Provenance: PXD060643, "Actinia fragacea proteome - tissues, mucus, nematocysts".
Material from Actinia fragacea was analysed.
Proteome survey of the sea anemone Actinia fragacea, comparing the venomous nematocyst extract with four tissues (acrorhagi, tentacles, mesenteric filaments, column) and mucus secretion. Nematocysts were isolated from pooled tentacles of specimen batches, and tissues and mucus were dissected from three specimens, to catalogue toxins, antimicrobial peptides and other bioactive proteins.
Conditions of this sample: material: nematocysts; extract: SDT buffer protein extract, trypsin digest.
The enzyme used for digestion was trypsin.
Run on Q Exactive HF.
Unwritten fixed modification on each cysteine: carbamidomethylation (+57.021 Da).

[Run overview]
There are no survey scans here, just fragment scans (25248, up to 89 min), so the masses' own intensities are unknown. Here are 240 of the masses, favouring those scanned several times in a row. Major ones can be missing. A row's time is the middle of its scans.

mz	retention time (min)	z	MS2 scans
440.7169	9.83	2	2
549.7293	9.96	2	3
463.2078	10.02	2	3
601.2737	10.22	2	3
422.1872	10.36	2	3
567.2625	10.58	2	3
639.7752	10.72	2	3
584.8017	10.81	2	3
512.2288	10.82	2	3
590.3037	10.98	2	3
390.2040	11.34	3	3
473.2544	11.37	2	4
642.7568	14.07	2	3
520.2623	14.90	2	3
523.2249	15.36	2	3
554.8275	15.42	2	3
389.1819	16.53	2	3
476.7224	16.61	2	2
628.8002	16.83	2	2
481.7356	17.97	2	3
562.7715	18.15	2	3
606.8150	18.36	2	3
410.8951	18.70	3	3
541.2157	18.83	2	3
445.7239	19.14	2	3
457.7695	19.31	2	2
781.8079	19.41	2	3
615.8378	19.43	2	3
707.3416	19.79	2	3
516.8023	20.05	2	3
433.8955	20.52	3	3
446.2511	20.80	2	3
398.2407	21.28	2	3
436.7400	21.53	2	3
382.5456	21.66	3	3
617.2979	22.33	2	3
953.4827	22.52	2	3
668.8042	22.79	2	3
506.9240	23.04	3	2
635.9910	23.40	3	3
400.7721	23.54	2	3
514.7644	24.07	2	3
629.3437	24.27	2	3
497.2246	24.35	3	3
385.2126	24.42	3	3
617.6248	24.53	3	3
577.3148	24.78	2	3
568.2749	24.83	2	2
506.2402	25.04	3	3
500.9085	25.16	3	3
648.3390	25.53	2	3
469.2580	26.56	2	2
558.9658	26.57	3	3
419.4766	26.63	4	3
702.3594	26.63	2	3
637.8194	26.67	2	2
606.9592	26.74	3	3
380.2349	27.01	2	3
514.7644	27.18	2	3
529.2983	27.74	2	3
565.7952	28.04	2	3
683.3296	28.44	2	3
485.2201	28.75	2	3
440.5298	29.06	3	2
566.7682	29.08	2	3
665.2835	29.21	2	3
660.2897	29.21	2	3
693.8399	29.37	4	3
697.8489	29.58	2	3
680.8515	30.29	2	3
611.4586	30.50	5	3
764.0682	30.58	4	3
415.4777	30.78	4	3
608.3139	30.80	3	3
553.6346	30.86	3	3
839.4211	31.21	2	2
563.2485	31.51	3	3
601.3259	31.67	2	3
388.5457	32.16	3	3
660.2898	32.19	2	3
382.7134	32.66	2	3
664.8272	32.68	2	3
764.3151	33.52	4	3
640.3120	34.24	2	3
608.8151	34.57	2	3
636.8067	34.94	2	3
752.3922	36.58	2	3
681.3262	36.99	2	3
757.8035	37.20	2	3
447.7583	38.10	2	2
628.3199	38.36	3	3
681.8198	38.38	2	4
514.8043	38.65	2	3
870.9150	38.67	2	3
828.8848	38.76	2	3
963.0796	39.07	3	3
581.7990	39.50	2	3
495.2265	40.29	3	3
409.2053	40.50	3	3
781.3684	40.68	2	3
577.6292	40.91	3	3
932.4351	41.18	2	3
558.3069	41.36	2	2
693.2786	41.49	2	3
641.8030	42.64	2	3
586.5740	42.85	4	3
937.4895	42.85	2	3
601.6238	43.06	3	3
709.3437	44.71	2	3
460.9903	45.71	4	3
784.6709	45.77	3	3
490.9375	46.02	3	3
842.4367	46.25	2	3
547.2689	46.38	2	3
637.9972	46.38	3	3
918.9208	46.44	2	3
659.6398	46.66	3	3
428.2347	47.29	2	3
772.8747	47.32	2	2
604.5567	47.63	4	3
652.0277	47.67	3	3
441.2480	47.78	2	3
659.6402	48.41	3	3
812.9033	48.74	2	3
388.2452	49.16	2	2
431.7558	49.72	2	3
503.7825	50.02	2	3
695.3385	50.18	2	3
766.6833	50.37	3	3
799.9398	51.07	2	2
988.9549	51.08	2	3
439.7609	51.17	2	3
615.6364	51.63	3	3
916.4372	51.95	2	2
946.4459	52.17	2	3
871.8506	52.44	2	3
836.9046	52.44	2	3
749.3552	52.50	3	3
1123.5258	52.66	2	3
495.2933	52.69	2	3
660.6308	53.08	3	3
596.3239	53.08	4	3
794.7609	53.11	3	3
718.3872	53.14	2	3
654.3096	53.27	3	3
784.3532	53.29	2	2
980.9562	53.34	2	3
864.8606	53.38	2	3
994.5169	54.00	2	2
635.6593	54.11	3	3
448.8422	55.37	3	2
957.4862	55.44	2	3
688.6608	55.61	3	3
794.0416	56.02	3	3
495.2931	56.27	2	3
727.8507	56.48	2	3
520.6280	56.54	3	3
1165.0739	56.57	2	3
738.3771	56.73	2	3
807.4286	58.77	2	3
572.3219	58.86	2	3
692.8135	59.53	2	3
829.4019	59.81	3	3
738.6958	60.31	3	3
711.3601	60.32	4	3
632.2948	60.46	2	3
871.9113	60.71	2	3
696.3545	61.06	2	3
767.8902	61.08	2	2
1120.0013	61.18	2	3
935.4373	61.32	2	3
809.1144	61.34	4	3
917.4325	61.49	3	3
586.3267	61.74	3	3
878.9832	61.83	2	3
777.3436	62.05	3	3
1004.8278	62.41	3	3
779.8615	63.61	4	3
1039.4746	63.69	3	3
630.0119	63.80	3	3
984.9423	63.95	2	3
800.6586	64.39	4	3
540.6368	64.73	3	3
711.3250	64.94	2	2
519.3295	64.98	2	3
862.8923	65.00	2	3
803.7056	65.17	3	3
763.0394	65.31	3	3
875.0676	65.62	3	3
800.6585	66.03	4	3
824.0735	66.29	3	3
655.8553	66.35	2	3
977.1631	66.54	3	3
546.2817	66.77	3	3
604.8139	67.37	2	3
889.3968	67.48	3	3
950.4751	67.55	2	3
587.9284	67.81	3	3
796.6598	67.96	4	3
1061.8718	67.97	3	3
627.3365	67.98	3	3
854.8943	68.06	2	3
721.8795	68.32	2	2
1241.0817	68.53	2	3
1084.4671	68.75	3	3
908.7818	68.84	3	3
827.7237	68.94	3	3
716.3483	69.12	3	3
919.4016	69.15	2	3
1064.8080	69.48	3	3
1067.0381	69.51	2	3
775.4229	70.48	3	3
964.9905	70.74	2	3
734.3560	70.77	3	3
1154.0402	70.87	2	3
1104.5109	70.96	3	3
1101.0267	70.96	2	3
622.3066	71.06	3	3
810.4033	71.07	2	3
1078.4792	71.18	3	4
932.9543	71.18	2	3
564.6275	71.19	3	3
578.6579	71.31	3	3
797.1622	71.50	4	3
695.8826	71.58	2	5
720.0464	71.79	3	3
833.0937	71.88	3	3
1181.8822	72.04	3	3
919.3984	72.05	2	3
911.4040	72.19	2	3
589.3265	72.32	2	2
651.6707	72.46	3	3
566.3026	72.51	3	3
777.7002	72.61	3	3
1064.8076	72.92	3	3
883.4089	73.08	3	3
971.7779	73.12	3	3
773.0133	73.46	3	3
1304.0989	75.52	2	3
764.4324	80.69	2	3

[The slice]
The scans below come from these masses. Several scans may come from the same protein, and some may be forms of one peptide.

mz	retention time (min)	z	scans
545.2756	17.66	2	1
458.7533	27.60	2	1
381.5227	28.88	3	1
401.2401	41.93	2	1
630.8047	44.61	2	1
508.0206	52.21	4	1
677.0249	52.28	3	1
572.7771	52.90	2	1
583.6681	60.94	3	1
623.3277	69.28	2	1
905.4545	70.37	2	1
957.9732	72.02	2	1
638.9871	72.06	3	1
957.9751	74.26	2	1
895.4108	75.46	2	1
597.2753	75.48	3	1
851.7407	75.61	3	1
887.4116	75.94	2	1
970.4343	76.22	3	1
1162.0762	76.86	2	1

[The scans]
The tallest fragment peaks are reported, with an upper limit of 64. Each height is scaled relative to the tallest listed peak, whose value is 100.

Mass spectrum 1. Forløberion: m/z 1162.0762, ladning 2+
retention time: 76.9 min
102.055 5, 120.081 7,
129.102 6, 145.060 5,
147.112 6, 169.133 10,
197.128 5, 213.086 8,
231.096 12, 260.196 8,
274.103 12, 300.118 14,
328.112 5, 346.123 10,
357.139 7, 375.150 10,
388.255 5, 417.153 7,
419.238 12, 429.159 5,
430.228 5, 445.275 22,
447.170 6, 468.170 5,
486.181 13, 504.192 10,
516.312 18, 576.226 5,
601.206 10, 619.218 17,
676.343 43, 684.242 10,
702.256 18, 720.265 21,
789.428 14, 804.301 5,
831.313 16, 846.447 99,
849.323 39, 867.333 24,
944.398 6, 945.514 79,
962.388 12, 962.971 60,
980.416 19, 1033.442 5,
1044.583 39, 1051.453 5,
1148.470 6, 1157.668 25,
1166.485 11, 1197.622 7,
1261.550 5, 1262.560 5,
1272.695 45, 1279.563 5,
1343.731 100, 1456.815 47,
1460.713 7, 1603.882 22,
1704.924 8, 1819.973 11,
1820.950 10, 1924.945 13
Candidates, best first: {"SGETEDTFIADLVVGLCAGQIK": "99%"}
Peak identities: 102.055 imm(E) | 120.081 imm(F) | 129.102 y1-18 | 145.060 b2 | 147.112 y1 | 213.086 internal ET-18 | 231.096 internal ET | 260.196 y2 | 274.103 b3 | 328.112 internal TED-18 | 346.123 internal TED | 357.139 b4-18 | 375.150 b4 | 388.255 y3 | 417.153 internal CAGQ | 445.275 y4 | 447.170 internal TEDT | 486.181 b5-18 | 504.192 b5 | 516.312 y5 | 601.206 b6-18 | 619.218 b6 | 676.343 y6 | 702.256 b7-18 | 720.265 b7 | 789.428 y7 | 846.447 y8 | 849.323 b8-18 | 867.333 b8 | 945.514 y9 | 980.416 b9 | 1033.442 b10-18 | 1044.583 y10 | 1051.453 b10 | 1148.470 b11-18 | 1157.668 y11 | 1166.485 b11 | 1261.550 b12-18 | 1262.560 b12-18 iso1 | 1272.695 y12 | 1279.563 b12 | 1343.731 y13 | 1456.815 y14 | 1603.882 y15 | 1704.924 y16

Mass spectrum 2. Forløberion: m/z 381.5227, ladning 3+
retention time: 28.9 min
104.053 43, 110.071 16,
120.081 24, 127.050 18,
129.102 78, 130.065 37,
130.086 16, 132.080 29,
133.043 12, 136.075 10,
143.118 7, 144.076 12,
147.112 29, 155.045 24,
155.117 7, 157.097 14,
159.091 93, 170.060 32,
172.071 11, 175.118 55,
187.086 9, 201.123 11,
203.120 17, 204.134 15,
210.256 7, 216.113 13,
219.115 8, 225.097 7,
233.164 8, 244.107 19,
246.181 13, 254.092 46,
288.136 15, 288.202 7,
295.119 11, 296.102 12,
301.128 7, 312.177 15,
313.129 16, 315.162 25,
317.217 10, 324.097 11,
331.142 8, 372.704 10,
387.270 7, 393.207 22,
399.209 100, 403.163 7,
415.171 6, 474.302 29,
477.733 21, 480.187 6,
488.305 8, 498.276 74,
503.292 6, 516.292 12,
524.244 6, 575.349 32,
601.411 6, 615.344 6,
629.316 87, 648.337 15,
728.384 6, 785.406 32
Candidates, best first: {"NGWGVMVSHR": "99%"}
Peak identities: 104.053 imm(M) | 110.071 imm(H) | 129.102 internal GV-28 | 144.076 a2 | 155.045 b2-17 | 157.097 internal GV | 159.091 imm(W) | 172.071 b2 | 175.118 y1 | 216.113 internal GW-28 | 225.097 internal SH | 244.107 internal GW | 288.136 internal GVM | 301.128 internal GWG | 312.177 y2 | 315.162 y5^2+ | 393.207 y7^2+ | 399.209 y3 | 415.171 b4 | 477.733 y8-17^2+ | 498.276 y4 | 629.316 y5 | 728.384 y6 | 785.406 y7

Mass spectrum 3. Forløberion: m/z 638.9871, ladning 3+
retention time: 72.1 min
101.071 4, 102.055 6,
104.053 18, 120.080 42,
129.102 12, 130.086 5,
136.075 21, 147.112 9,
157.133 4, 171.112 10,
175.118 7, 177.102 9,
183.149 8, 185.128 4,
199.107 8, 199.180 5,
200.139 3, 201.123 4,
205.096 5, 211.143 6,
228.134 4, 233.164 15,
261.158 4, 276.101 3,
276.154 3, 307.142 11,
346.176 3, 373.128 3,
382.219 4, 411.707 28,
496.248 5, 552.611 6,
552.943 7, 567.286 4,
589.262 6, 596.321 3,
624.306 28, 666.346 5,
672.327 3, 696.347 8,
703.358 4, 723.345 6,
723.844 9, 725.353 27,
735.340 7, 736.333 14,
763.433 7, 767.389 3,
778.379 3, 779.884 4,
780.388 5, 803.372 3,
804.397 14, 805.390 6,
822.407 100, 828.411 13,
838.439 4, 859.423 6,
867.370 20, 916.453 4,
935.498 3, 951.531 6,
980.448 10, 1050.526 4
Candidates, best first: {"LAM(+15.99)QEFMLLPTGASSFR": "98%"}
Peak identities: 101.071 imm(Q) | 102.055 imm(E) | 104.053 imm(M) | 120.080 imm(F) | 157.133 a2 | 171.112 internal PT-28 | 175.118 y1 | 183.149 internal LP-28 | 185.128 b2 | 199.107 internal PT | 211.143 internal LP | 276.101 internal M(+15.99)Q | 411.707 y8^2+ | 496.248 y4 | 567.286 y5 | 589.262 b5 | 624.306 y6 | 672.327 b6-64 | 725.353 y7 | 736.333 b6 | 803.372 b7-64 | 804.397 y8-18 | 822.407 y8 | 867.370 b7 | 916.453 b8-64 | 935.498 y9 | 980.448 b8

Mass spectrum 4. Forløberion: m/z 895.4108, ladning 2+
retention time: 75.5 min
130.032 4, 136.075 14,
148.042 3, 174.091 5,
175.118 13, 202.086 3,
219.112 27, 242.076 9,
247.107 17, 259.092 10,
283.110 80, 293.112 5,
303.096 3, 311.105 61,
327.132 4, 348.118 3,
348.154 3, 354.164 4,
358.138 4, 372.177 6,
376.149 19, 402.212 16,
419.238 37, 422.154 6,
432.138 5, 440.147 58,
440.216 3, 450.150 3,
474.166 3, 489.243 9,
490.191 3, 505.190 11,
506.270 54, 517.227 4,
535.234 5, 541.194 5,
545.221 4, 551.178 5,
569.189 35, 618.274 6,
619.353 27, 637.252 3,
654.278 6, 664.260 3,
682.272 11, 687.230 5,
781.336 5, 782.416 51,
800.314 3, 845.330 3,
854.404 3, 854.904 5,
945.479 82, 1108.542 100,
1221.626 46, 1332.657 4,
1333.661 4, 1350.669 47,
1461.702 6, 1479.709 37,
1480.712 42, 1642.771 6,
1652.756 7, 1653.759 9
Candidates, best first: {"M(+15.99)YEQ(+0.98)LYYYLSPFR": "99%"}
Peak identities: 136.075 imm(Y) | 175.118 y1 | 247.107 b2-64 | 259.092 internal EQ(+0.98) | 283.110 a2 | 293.112 internal YE | 311.105 b2 | 327.132 internal YY | 354.164 internal EQ(+0.98)L-18 | 372.177 internal EQ(+0.98)L | 376.149 b3-64 | 402.212 y3-17 | 419.238 y3 | 422.154 internal YEQ(+0.98) | 440.147 b3 | 440.216 internal LYY | 489.243 y4-17 | 505.190 b4-64 | 506.270 y4 | 535.234 internal YEQ(+0.98)L | 541.194 a4 | 551.178 b4-18 | 569.189 b4 | 618.274 b5-64 | 619.353 y5 | 654.278 a5 | 664.260 b5-18 | 682.272 b5 | 781.336 b6-64 | 782.416 y6 | 845.330 b6 | 945.479 y7 | 1108.542 y8 | 1221.626 y9 | 1332.657 y10-18 | 1333.661 y10-18 iso1 | 1350.669 y10 | 1461.702 y11-18 | 1479.709 y11 | 1480.712 y11 iso1 | 1642.771 y12

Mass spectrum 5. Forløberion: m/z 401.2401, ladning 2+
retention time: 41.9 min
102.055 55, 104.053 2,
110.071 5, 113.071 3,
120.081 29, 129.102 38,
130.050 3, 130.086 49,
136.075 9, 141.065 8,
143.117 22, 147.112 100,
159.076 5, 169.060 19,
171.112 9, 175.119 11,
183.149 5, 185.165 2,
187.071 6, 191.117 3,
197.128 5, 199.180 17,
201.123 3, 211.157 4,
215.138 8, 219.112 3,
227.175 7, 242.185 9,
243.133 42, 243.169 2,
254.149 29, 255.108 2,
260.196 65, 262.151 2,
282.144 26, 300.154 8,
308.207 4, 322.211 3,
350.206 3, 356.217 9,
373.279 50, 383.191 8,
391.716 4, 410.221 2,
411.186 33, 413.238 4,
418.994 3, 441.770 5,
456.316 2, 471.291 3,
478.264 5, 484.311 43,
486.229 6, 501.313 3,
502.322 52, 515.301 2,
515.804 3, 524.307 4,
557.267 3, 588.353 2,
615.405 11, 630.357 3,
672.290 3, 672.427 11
Candidates, best first: {"EGLELLK": "65%", "EGLEILK": "30%"}
The I/L forms fit the peaks equally well.
Peak identities (first sequence): 102.055 a1 | 129.102 y1-18 | 130.086 y1-17 | 143.117 internal GL-28 | 147.112 y1 | 159.076 a2 | 169.060 b2-18 | 171.112 internal GL | 187.071 b2 | 199.180 internal LL-28 | 215.138 internal LE-28 | 227.175 internal LL | 242.185 y2-18 | 243.133 internal LE | 243.169 y2-17 | 260.196 y2 | 282.144 b3-18 | 300.154 b3 | 308.207 y5^2+ | 356.217 internal LEL | 373.279 y3 | 411.186 b4-18 | 413.238 internal GLEL | 484.311 y4-18 | 502.322 y4 | 615.405 y5 | 672.427 y6

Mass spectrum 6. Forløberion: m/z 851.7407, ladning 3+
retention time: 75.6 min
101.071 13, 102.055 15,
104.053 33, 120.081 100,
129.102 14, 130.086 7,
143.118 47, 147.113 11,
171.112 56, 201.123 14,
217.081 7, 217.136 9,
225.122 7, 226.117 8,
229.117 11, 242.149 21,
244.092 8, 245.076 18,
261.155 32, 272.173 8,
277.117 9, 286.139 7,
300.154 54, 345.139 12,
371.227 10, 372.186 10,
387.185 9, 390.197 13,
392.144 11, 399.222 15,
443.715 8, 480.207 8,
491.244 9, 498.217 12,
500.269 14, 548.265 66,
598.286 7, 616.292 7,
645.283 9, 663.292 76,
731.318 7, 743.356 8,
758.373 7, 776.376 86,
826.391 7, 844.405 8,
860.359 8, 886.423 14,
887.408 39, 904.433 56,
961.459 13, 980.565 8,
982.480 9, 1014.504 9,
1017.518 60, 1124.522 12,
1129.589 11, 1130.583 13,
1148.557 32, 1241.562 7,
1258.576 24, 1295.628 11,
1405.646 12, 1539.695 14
Candidates, best first: {"GLEVTDQTGIDEFMLQLDGTENK": "99%"}
Peak identities: 101.071 imm(Q) | 102.055 imm(E) | 104.053 imm(M) | 120.081 imm(F) | 129.102 y1-18 | 130.086 y1-17 | 143.118 a2 | 147.113 y1 | 171.112 b2 | 201.123 internal VT | 217.081 internal TD | 229.117 internal EV | 242.149 internal LQ | 244.092 internal DQ | 245.076 internal DE | 261.155 y2 | 277.117 internal EF | 286.139 internal GID | 300.154 b3 | 345.139 internal TDQ | 371.227 a4 | 372.186 y3-18 | 387.185 internal TGID | 390.197 y3 | 392.144 internal DEF | 399.222 b4 | 443.715 y8-18^2+ | 491.244 y4 | 500.269 b5 | 548.265 y5 | 645.283 y6-18 | 663.292 y6 | 743.356 b7 | 776.376 y7 | 826.391 b8-18 | 844.405 b8 | 886.423 y8-18 | 887.408 y8-17 | 904.433 y8 | 1014.504 b10 | 1017.518 y9 | 1148.557 y10 | 1258.576 b12 | 1295.628 y11 | 1405.646 b13 | 1539.695 y13

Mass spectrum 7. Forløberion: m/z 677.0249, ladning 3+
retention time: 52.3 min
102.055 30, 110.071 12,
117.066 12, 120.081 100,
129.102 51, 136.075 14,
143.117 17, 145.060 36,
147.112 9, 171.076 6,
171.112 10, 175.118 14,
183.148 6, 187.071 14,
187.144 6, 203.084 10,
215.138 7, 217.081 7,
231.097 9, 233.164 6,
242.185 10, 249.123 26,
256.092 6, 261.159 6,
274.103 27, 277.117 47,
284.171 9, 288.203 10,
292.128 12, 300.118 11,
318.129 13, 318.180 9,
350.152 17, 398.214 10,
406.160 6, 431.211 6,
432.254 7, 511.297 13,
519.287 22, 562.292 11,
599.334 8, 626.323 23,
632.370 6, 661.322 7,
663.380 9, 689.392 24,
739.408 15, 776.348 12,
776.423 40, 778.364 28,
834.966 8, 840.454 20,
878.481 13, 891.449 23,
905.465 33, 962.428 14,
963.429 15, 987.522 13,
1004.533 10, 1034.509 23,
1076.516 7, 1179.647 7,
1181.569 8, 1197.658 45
Candidates, best first: {"SGESTEIKPLFTLDINHK": "99%"}
Peak identities: 102.055 imm(E) | 110.071 imm(H) | 117.066 a2 | 120.081 imm(F) | 129.102 y1-18 | 145.060 b2 | 147.112 y1 | 256.092 b3-18 | 274.103 b3 | 284.171 y2 | 300.118 internal EST-18 | 318.129 internal EST | 398.214 y3 | 431.211 internal STEI | 511.297 y4 | 599.334 y10^2+ | 626.323 y5 | 663.380 y11^2+ | 739.408 y6 | 834.966 y14^2+ | 840.454 y7 | 878.481 y15^2+ | 987.522 y8 | 1179.647 y10-18 | 1197.658 y10

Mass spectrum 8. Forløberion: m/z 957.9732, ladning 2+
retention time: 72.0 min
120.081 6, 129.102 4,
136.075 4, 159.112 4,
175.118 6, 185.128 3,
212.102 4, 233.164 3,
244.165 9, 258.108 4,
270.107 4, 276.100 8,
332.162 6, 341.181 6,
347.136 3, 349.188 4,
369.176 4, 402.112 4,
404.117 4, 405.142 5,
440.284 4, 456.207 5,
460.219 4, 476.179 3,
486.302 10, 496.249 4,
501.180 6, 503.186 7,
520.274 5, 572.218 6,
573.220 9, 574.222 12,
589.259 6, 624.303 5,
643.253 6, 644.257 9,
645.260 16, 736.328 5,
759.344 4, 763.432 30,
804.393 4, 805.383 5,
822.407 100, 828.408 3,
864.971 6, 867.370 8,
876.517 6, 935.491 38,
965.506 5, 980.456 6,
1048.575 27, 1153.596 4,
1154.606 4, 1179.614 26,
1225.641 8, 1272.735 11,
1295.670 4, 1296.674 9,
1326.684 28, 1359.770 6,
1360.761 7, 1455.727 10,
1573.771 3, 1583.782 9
The same neutral mass as scan 3, at another charge and at about the same time. The peaks in common include that scan's b6, b7, b8, y1, y4, y6, y8 and y9.
Candidates, best first: {"LAM(+15.99)QEFMLLPTGASSFR": "99%"}
Peak identities: 120.081 imm(F) | 175.118 y1 | 185.128 b2 | 258.108 internal QE | 276.100 internal M(+15.99)Q | 332.162 b3 | 347.136 internal AM(+15.99)Q | 405.142 internal M(+15.99)QE | 460.219 b4 | 476.179 internal AM(+15.99)QE | 496.249 y4 | 589.259 b5 | 624.303 y6 | 736.328 b6 | 804.393 y8-18 | 805.383 y8-17 | 822.407 y8 | 867.370 b7 | 935.491 y9 | 980.456 b8 | 1048.575 y10 | 1179.614 y11 | 1326.684 y12 | 1455.727 y13 | 1583.782 y14

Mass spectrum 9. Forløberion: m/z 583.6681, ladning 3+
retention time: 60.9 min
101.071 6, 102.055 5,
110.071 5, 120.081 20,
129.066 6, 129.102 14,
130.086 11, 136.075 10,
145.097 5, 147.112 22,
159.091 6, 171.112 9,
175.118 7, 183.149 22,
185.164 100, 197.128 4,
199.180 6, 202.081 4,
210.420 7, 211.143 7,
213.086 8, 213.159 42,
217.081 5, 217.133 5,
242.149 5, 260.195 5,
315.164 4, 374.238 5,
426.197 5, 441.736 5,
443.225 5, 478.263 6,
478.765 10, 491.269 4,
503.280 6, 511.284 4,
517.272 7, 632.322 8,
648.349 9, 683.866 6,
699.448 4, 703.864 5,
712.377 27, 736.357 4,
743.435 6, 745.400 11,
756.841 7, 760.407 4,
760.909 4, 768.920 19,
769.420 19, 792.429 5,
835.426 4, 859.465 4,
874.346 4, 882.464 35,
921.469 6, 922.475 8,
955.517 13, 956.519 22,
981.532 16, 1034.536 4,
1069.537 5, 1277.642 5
Candidates, best first: {"VILGASNLVHLEENLK": "99%"}
Peak identities: 101.071 internal GA-28 | 102.055 imm(E) | 110.071 imm(H) | 129.066 internal GA | 129.102 y1-18 | 130.086 y1-17 | 147.112 y1 | 171.112 internal LG | 185.164 a2 | 202.081 internal SN | 213.159 b2 | 242.149 internal LGA | 260.195 y2 | 315.164 internal SNL | 374.238 y3 | 441.736 y7^2+ | 491.269 y8^2+ | 503.280 y4 | 632.322 y5 | 648.349 y11^2+ | 683.866 y12^2+ | 703.864 y13-17^2+ | 712.377 y13^2+ | 745.400 y6 | 760.407 y14-17^2+ | 760.909 y14-17^2+ iso1 | 768.920 y14^2+ | 769.420 y14^2+ iso1 | 882.464 y7 | 981.532 y8

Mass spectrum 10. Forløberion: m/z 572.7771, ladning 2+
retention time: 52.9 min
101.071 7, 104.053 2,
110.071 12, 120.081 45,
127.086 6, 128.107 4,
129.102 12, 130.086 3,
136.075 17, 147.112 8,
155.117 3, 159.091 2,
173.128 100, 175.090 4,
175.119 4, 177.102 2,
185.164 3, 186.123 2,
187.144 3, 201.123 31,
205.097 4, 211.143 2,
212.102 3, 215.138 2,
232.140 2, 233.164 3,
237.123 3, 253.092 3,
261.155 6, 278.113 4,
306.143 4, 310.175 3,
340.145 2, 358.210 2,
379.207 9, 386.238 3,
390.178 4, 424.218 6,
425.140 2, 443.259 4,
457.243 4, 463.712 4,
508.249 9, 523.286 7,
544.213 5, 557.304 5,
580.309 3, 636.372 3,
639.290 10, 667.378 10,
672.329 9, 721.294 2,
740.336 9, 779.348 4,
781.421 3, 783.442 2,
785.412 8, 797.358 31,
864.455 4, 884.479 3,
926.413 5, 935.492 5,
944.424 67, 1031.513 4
Candidates, best first: {"TVFGTMEFGR": "99%"}
Peak identities: 104.053 imm(M) | 120.081 imm(F) | 173.128 a2 | 175.119 y1 | 177.102 internal FG-28 | 201.123 b2 | 205.097 internal FG | 232.140 y2 | 306.143 internal FGT | 379.207 y3 | 390.178 y7-18^2+ | 463.712 y8-18^2+ | 508.249 y4 | 639.290 y5 | 740.336 y6 | 779.348 y7-18 | 797.358 y7 | 926.413 y8-18 | 944.424 y8
Apparently also in the isolation window: AMGPNYSIVLDNGPAAK (3+, m/z 573.29): 147.112 y1 | 386.238 y4 | 443.259 y5 | 557.304 y6 | 672.329 y7 | 721.294 b7 | 785.412 y8 | 884.479 y9

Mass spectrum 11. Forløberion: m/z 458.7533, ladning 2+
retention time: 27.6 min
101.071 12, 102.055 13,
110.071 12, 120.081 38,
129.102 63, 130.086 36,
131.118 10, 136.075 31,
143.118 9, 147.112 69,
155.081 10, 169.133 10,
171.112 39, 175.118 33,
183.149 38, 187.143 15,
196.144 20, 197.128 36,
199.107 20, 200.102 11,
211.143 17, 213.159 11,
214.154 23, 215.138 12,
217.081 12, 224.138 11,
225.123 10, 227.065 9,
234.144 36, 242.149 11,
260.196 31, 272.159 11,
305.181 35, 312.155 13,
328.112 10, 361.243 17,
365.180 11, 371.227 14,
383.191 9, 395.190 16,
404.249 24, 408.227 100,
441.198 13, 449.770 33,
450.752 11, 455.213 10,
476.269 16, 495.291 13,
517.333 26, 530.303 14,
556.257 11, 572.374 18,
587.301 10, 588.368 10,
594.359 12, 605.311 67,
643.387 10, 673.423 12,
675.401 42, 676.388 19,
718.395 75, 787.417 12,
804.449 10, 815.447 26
Candidates, best first: {"TPIEDTLK": "99%"}
Peak identities: 102.055 imm(E) | 129.102 y1-18 | 130.086 y1-17 | 147.112 y1 | 171.112 a2 | 199.107 b2 | 260.196 y2 | 361.243 y3 | 408.227 y7^2+ | 455.213 internal PIED | 476.269 y4 | 556.257 b5 | 587.301 y5-18 | 605.311 y5 | 718.395 y6 | 815.447 y7

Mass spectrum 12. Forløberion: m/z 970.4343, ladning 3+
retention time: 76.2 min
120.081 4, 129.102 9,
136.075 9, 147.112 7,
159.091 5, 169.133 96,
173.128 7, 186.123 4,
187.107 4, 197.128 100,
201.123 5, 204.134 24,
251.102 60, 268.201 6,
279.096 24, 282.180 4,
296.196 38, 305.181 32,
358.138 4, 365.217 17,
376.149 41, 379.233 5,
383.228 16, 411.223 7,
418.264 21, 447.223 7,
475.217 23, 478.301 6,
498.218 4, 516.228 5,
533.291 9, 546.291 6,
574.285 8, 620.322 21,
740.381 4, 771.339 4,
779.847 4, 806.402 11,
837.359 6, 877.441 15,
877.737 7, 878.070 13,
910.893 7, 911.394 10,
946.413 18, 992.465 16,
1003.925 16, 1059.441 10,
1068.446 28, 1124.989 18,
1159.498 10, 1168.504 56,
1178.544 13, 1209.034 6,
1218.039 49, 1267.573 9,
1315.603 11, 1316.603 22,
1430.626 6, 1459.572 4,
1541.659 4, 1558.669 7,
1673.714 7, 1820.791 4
Candidates, best first: {"DYPVVSIEDAFDQDHWDAWSDLTGK": "99%"}
Peak identities: 120.081 imm(F) | 129.102 y1-18 | 136.075 imm(Y) | 147.112 y1 | 159.091 imm(W) | 169.133 internal PV-28 | 186.123 y2-18 | 187.107 y2-17 | 197.128 internal PV | 201.123 y4-17^2+ | 204.134 y2 | 251.102 a2 | 279.096 b2 | 296.196 internal PVV | 305.181 y3 | 358.138 b3-18 | 376.149 b3 | 383.228 internal PVVS | 418.264 y4 | 447.223 a4 | 475.217 b4 | 533.291 y5 | 546.291 a5 | 574.285 b5 | 620.322 y6 | 771.339 y13-17^2+ | 779.847 y13^2+ | 806.402 y7 | 837.359 y14^2+ | 877.441 y8 | 877.737 y23^3+ | 878.070 y23^3+ iso1 | 910.893 y15^2+ | 911.394 y15^2+ iso1 | 946.413 y16^2+ | 992.465 y9 | 1003.925 y17^2+ | 1059.441 y18-18^2+ | 1068.446 y18^2+ | 1124.989 y19^2+ | 1159.498 y20-18^2+ | 1168.504 y20^2+ | 1178.544 y10 | 1209.034 y21-18^2+ | 1218.039 y21^2+ | 1267.573 y22^2+ | 1315.603 y11 | 1430.626 y12 | 1541.659 y13-17 | 1673.714 y14 | 1820.791 y15

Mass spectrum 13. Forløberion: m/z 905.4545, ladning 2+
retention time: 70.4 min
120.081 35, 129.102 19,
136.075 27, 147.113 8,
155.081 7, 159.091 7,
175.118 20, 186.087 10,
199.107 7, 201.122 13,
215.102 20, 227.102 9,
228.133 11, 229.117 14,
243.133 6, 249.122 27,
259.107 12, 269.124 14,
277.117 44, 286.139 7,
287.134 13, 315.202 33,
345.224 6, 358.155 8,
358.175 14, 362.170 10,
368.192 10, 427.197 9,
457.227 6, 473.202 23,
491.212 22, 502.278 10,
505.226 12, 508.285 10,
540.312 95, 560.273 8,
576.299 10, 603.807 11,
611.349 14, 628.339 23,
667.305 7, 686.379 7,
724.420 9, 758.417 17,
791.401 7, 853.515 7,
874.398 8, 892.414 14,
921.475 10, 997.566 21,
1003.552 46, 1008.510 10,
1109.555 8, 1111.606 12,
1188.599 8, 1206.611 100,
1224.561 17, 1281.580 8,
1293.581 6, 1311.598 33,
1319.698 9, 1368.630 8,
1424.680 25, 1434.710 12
Candidates, best first: {"EFVDLPTSYFAPGAPAK": "99%"}
Peak identities: 120.081 imm(F) | 129.102 y1-18 | 136.075 imm(Y) | 147.113 y1 | 155.081 internal PG | 199.107 internal PT | 201.122 y2-17 | 215.102 internal VD | 229.117 internal DL | 249.122 a2 | 259.107 b2-18 | 277.117 b2 | 286.139 internal PTS | 315.202 y3 | 358.175 b3-18 | 362.170 internal FVD | 473.202 b4-18 | 491.212 b4 | 540.312 y6 | 603.807 y12^2+ | 611.349 y7 | 667.305 internal PTSYFA | 758.417 y8 | 921.475 y9 | 1008.510 y10 | 1109.555 y11 | 1188.599 y12-18 | 1206.611 y12 | 1319.698 y13 | 1424.680 b13 | 1434.710 y14

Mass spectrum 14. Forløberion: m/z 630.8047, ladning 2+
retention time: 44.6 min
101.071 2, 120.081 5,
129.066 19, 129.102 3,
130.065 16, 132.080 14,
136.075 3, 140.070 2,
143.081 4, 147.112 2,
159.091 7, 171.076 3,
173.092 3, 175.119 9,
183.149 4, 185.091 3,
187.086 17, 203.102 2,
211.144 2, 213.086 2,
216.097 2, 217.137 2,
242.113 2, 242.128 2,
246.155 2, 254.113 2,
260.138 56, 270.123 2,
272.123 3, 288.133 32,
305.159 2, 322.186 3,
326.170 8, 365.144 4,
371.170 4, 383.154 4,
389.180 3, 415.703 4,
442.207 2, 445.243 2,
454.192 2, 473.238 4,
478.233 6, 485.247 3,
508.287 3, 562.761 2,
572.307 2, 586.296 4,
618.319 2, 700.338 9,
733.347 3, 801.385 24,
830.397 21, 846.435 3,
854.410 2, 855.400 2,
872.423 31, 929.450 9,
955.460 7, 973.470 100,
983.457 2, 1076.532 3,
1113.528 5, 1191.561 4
Candidates, best first: {"TWTATNTYFR": "99%"}
Peak identities: 120.081 imm(F) | 136.075 imm(Y) | 159.091 imm(W) | 173.092 internal TA | 175.119 y1 | 216.097 internal TN | 260.138 a2 | 270.123 b2-18 | 288.133 b2 | 305.159 y2-17 | 322.186 y2 | 371.170 b3-18 | 389.180 b3 | 442.207 b4-18 | 478.233 y8-18^2+ | 485.247 y3 | 586.296 y4 | 700.338 y5 | 801.385 y6 | 854.410 y7-18 | 855.400 y7-17 | 872.423 y7 | 955.460 y8-18 | 973.470 y8

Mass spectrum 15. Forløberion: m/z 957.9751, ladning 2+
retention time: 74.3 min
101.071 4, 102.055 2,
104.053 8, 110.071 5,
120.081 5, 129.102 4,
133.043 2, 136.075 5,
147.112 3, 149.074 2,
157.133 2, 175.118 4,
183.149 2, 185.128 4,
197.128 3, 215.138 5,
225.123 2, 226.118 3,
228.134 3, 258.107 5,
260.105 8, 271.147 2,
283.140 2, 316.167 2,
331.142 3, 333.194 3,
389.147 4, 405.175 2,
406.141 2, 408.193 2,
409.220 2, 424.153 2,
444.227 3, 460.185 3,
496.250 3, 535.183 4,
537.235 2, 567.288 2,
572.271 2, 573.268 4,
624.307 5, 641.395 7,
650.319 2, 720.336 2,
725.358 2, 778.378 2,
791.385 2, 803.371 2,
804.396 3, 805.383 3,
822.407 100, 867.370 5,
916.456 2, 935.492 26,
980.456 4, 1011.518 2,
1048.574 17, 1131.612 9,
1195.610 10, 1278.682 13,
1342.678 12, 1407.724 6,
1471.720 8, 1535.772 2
Same precursor as scan 8, but 2 min later. A modification may sit on another residue here, which would move the fragments between the two sites. The peaks in common include scan 8's b7, b8, y1, y4, y6, y8, y9 and y10.
Candidates, best first: {"LAMQEFM(+15.99)LLPTGASSFR": "99%"}
Peak identities: 101.071 imm(Q) | 102.055 imm(E) | 104.053 imm(M) | 120.081 imm(F) | 157.133 a2 | 175.118 y1 | 185.128 b2 | 258.107 internal QE | 260.105 internal MQ | 316.167 b3 | 331.142 internal AMQ | 389.147 internal MQE | 405.175 internal QEF | 406.141 internal EFM(+15.99)-18 | 408.193 internal FM(+15.99)L | 409.220 y3 | 424.153 internal EFM(+15.99) | 444.227 b4 | 460.185 internal AMQE | 496.250 y4 | 537.235 internal EFM(+15.99)L | 567.288 y5 | 573.268 b5 | 624.307 y6 | 720.336 b6 | 725.358 y7 | 791.385 y14-18^2+ | 803.371 b7-64 | 804.396 y8-18 | 805.383 y8-17 | 822.407 y8 | 867.370 b7 | 916.456 b8-64 | 935.492 y9 | 980.456 b8 | 1048.574 y10 | 1131.612 y11-64 | 1195.610 y11 | 1278.682 y12-64 | 1342.678 y12 | 1407.724 y13-64 | 1471.720 y13 | 1535.772 y14-64

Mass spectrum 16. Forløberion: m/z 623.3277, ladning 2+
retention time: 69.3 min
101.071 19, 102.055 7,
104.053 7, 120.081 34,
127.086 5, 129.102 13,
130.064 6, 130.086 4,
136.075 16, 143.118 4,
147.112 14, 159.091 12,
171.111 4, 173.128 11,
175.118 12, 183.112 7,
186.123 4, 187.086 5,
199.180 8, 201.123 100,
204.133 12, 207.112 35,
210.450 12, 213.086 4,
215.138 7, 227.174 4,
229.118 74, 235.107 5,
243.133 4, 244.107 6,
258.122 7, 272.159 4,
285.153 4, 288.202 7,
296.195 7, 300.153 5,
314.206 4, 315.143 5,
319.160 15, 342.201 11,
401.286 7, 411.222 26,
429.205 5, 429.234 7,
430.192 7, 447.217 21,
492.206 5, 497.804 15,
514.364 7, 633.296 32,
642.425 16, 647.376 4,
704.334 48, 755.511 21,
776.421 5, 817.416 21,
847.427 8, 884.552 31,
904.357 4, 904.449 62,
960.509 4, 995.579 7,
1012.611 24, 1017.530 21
Candidates, best first: {"DLLSIAWQDGK": "99%"}
Peak identities: 101.071 imm(Q) | 129.102 y1-18 | 130.086 y1-17 | 147.112 y1 | 159.091 imm(W) | 186.123 y2-18 | 199.180 internal LL-28 | 201.123 a2 | 204.133 y2 | 227.174 internal LL | 229.118 b2 | 258.122 internal AW | 272.159 internal SIA | 314.206 a3 | 315.143 internal WQ | 319.160 y3 | 342.201 b3 | 411.222 b4-18 | 429.205 y4-18 | 429.234 b4 | 430.192 y4-17 | 447.217 y4 | 633.296 y5 | 704.334 y6 | 817.416 y7 | 904.449 y8 | 1017.530 y9

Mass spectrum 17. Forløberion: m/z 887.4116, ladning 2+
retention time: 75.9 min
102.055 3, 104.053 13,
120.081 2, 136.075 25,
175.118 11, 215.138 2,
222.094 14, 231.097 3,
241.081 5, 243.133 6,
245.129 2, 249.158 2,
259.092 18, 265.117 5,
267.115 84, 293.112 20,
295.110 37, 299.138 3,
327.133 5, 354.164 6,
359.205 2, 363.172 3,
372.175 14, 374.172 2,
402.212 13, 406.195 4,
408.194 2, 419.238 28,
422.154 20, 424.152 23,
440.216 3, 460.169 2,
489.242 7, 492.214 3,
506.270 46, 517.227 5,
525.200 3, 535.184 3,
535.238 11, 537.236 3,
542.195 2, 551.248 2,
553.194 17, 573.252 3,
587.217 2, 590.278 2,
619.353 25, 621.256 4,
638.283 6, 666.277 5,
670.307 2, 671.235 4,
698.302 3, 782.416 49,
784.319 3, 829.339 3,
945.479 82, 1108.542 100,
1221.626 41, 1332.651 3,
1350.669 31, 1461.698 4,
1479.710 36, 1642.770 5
Against scan 4, this peptide measures about 16.00 Da lighter. The peaks in common include scan 4's y5, y6, y7, y8, y9, y10, y11 and y12. Moved by the same mass: that scan's b2 to 295.110, b3 to 424.152, b4 to 553.194, b5 to 666.277, b6 to 829.339.
Candidates, best first: {"MYEQ(+0.98)LYYYLSPFR": "99%"}
Peak identities: 102.055 imm(E) | 104.053 imm(M) | 120.081 imm(F) | 136.075 imm(Y) | 175.118 y1 | 215.138 internal Q(+0.98)L-28 | 231.097 internal EQ(+0.98)-28 | 241.081 internal EQ(+0.98)-18 | 243.133 internal Q(+0.98)L | 245.129 internal PF | 259.092 internal EQ(+0.98) | 265.117 internal YE-28 | 267.115 a2 | 293.112 internal YE | 295.110 b2 | 299.138 internal YY-28 | 327.133 internal YY | 354.164 internal EQ(+0.98)L-18 | 372.175 internal EQ(+0.98)L | 402.212 y3-17 | 406.195 internal Q(+0.98)LY | 419.238 y3 | 422.154 internal YEQ(+0.98) | 424.152 b3 | 440.216 internal LYY | 489.242 y4-17 | 506.270 y4 | 525.200 a4 | 535.184 b4-18 | 535.238 internal YEQ(+0.98)L | 553.194 b4 | 619.353 y5 | 638.283 a5 | 666.277 b5 | 782.416 y6 | 829.339 b6 | 945.479 y7 | 1108.542 y8 | 1221.626 y9 | 1332.651 y10-18 | 1350.669 y10 | 1461.698 y11-18 | 1479.710 y11 | 1642.770 y12

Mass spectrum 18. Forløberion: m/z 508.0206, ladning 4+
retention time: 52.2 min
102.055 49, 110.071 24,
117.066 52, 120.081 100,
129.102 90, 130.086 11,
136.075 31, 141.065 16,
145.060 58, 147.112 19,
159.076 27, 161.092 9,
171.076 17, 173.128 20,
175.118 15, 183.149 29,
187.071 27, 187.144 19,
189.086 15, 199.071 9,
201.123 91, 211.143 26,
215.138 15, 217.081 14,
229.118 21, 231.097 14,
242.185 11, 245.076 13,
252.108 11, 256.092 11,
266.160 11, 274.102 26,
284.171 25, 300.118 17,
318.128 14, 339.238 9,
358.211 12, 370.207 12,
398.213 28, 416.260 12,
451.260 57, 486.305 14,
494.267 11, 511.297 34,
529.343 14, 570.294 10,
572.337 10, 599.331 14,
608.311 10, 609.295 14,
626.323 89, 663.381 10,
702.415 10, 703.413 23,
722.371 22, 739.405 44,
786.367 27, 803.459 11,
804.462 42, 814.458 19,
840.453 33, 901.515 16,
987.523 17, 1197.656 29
The same neutral mass as scan 7, in a different charge state and at about the same time. The peaks in common include scan 7's y4, y5, y6, y7, y8, y10, y10^2+ and y11^2+.
Candidates, best first: {"SGESTEIKPLFTLDINHK": "99%"}
Peak identities: 102.055 imm(E) | 110.071 imm(H) | 117.066 a2 | 120.081 imm(F) | 129.102 y1-18 | 130.086 y1-17 | 145.060 b2 | 147.112 y1 | 159.076 internal GE-28 | 161.092 internal ST-28 | 171.076 internal ST-18 | 183.149 internal PL-28 | 187.071 internal GE | 187.144 internal TL-28 | 189.086 internal ST | 199.071 internal ES-18 | 201.123 internal LD-28 | 211.143 internal PL | 215.138 internal TL | 217.081 internal ES | 229.118 internal LD | 231.097 internal TE | 242.185 internal IK | 252.108 internal NH | 256.092 b3-18 | 266.160 y2-18 | 274.102 b3 | 284.171 y2 | 300.118 internal EST-18 | 318.128 internal EST | 339.238 internal IKP | 358.211 internal PLF | 370.207 y6^2+ | 398.213 y3 | 486.305 internal KPLF | 494.267 y8^2+ | 511.297 y4 | 599.331 y10^2+ | 608.311 y5-18 | 609.295 y5-17 | 626.323 y5 | 663.381 y11^2+ | 739.405 y6 | 840.453 y7 | 987.523 y8 | 1197.656 y10

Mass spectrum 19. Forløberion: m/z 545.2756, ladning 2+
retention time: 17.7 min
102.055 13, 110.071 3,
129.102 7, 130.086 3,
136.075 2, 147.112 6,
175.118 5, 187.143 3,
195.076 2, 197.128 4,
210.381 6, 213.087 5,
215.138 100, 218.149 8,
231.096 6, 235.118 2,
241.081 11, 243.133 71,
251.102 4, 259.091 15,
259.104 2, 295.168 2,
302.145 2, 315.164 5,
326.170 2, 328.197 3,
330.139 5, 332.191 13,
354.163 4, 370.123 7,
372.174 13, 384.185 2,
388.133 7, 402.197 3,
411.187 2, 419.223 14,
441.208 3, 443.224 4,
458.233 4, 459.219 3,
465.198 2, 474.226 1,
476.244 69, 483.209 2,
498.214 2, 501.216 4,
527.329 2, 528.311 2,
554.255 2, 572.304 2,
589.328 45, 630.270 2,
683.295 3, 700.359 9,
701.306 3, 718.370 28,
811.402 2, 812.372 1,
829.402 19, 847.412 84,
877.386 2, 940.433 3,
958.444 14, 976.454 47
Candidates, best first: {"IEEELGSNAK": "99%"}
Peak identities: 102.055 imm(E) | 129.102 y1-18 | 130.086 y1-17 | 147.112 y1 | 215.138 a2 | 218.149 y2 | 231.096 internal EE-28 | 241.081 internal EE-18 | 243.133 b2 | 259.091 internal EE | 259.104 internal GSN | 295.168 y6^2+ | 315.164 y3-17 | 330.139 internal GSNA | 332.191 y3 | 354.163 b3-18 | 370.123 internal EEE-18 | 372.174 b3 | 388.133 internal EEE | 402.197 y4-17 | 419.223 y4 | 458.233 y5-18 | 459.219 y5-17 | 476.244 y5 | 483.209 b4-18 | 501.216 b4 | 572.304 y6-17 | 589.328 y6 | 700.359 y7-18 | 718.370 y7 | 829.402 y8-18 | 847.412 y8 | 958.444 y9-18 | 976.454 y9

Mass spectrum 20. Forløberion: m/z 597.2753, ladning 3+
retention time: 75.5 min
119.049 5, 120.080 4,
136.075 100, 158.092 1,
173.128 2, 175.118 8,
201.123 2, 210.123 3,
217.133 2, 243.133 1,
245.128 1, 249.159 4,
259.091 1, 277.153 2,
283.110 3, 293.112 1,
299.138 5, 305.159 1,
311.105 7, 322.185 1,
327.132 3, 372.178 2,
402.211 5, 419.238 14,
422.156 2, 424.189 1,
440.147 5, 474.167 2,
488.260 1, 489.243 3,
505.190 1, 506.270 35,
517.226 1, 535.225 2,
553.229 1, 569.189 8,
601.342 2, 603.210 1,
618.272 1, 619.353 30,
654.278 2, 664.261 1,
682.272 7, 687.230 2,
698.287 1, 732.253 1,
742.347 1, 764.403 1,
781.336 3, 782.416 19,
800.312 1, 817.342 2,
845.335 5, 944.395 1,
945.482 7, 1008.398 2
The same neutral mass as scan 4, in a different charge state and at about the same time. Shared peaks include that scan's b5, b6, y1, y3, y4, y5, y6 and y7.
Candidates, best first: {"M(+15.99)YEQ(+0.98)LYYYLSPFR": "99%"}
Peak identities: 120.080 imm(F) | 136.075 imm(Y) | 158.092 y1-17 | 173.128 internal LS-28 | 175.118 y1 | 201.123 internal LS | 210.123 y3^2+ | 243.133 internal Q(+0.98)L | 245.128 y4-17^2+ | 249.159 internal LY-28 | 259.091 internal EQ(+0.98) | 277.153 internal LY | 283.110 a2 | 293.112 internal YE | 299.138 internal YY-28 | 305.159 y2-17 | 311.105 b2 | 322.185 y2 | 327.132 internal YY | 372.178 internal EQ(+0.98)L | 402.211 y3-17 | 419.238 y3 | 422.156 internal YEQ(+0.98) | 440.147 b3 | 488.260 y4-18 | 489.243 y4-17 | 505.190 b4-64 | 506.270 y4 | 569.189 b4 | 601.342 y5-18 | 618.272 b5-64 | 619.353 y5 | 654.278 a5 | 664.261 b5-18 | 682.272 b5 | 764.403 y6-18 | 781.336 b6-64 | 782.416 y6 | 817.342 a6 | 845.335 b6 | 944.395 b7-64 | 945.482 y7 | 1008.398 b7

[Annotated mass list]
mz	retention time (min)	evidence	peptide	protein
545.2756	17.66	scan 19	IEEELGSNAK	Enolase (A0A6P8I1G4)
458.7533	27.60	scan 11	TPIEDTLK	Aflatoxin B1 aldehyde reductase member 2-like (A0A6P8J1B3)
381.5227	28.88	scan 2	NGWGVMVSHR	Enolase (A0A6P8I1G4)
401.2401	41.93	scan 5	EGLELLK (I or L uncertain)	Enolase (A0A6P8I1G4)
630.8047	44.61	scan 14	TWTATNTYFR	DELTA-actitoxin-Aeq1c (A0A6P8H2W4)
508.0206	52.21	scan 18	SGESTEIKPLFTLDINHK	Translocon-associated protein subunit delta (A0A6P8II29)
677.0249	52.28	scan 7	SGESTEIKPLFTLDINHK	Translocon-associated protein subunit delta (A0A6P8II29)
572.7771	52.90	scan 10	TVFGTMEFGR	Aflatoxin B1 aldehyde reductase member 2-like (A0A6P8J1B3)
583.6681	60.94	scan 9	VILGASNLVHLEENLK	Aflatoxin B1 aldehyde reductase member 2-like (A0A6P8J1B3)
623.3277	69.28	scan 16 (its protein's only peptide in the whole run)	DLLSIAWQDGK	trimethyllysine dioxygenase (A0A6P8II30) (rests on one peptide)
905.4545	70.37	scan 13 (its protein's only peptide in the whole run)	EFVDLPTSYFAPGAPAK	Uncharacterized protein LOC116292763 (A0A6P8HTG2) (rests on one peptide)
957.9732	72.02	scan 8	LAM(+15.99)QEFMLLPTGASSFR	Enolase (A0A6P8I1G4)
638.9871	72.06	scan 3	LAM(+15.99)QEFMLLPTGASSFR	Enolase (A0A6P8I1G4)
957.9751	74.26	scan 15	LAMQEFM(+15.99)LLPTGASSFR	Enolase (A0A6P8I1G4)
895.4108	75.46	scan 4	M(+15.99)YEQ(+0.98)LYYYLSPFR	DELTA-actitoxin-Aeq1c (A0A6P8H2W4)
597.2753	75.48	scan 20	M(+15.99)YEQ(+0.98)LYYYLSPFR	DELTA-actitoxin-Aeq1c (A0A6P8H2W4)
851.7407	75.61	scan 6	GLEVTDQTGIDEFMLQLDGTENK	Enolase (A0A6P8I1G4)
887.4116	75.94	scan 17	MYEQ(+0.98)LYYYLSPFR	DELTA-actitoxin-Aeq1c (A0A6P8H2W4)
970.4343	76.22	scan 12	DYPVVSIEDAFDQDHWDAWSDLTGK	Enolase (A0A6P8I1G4)
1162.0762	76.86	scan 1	SGETEDTFIADLVVGLCAGQIK	Enolase (A0A6P8I1G4)

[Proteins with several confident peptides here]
- Scans 1, 2, 3, 5, 6, 8, 12, 15 and 19: 7 peptides of Enolase (LOC116297526, A0A6P8I1G4, Actinia tenebrosa). These scans cover residues 127-149, 209-225, 268-274, 333-357, 410-441 and 460-469 of its 480 residues.
- Scans 4, 14, 17 and 20: 2 peptides of DELTA-actitoxin-Aeq1c (LOC116288142, A0A6P8H2W4, Actinia tenebrosa). These scans cover residues 79-88 and 167-179 of its 214 residues.
- Scans 9, 10 and 11: 3 peptides of Aflatoxin B1 aldehyde reductase member 2-like (LOC116305747, A0A6P8J1B3, Actinia tenebrosa). These scans cover residues 3-12, 107-114 and 274-289 of its 320 residues.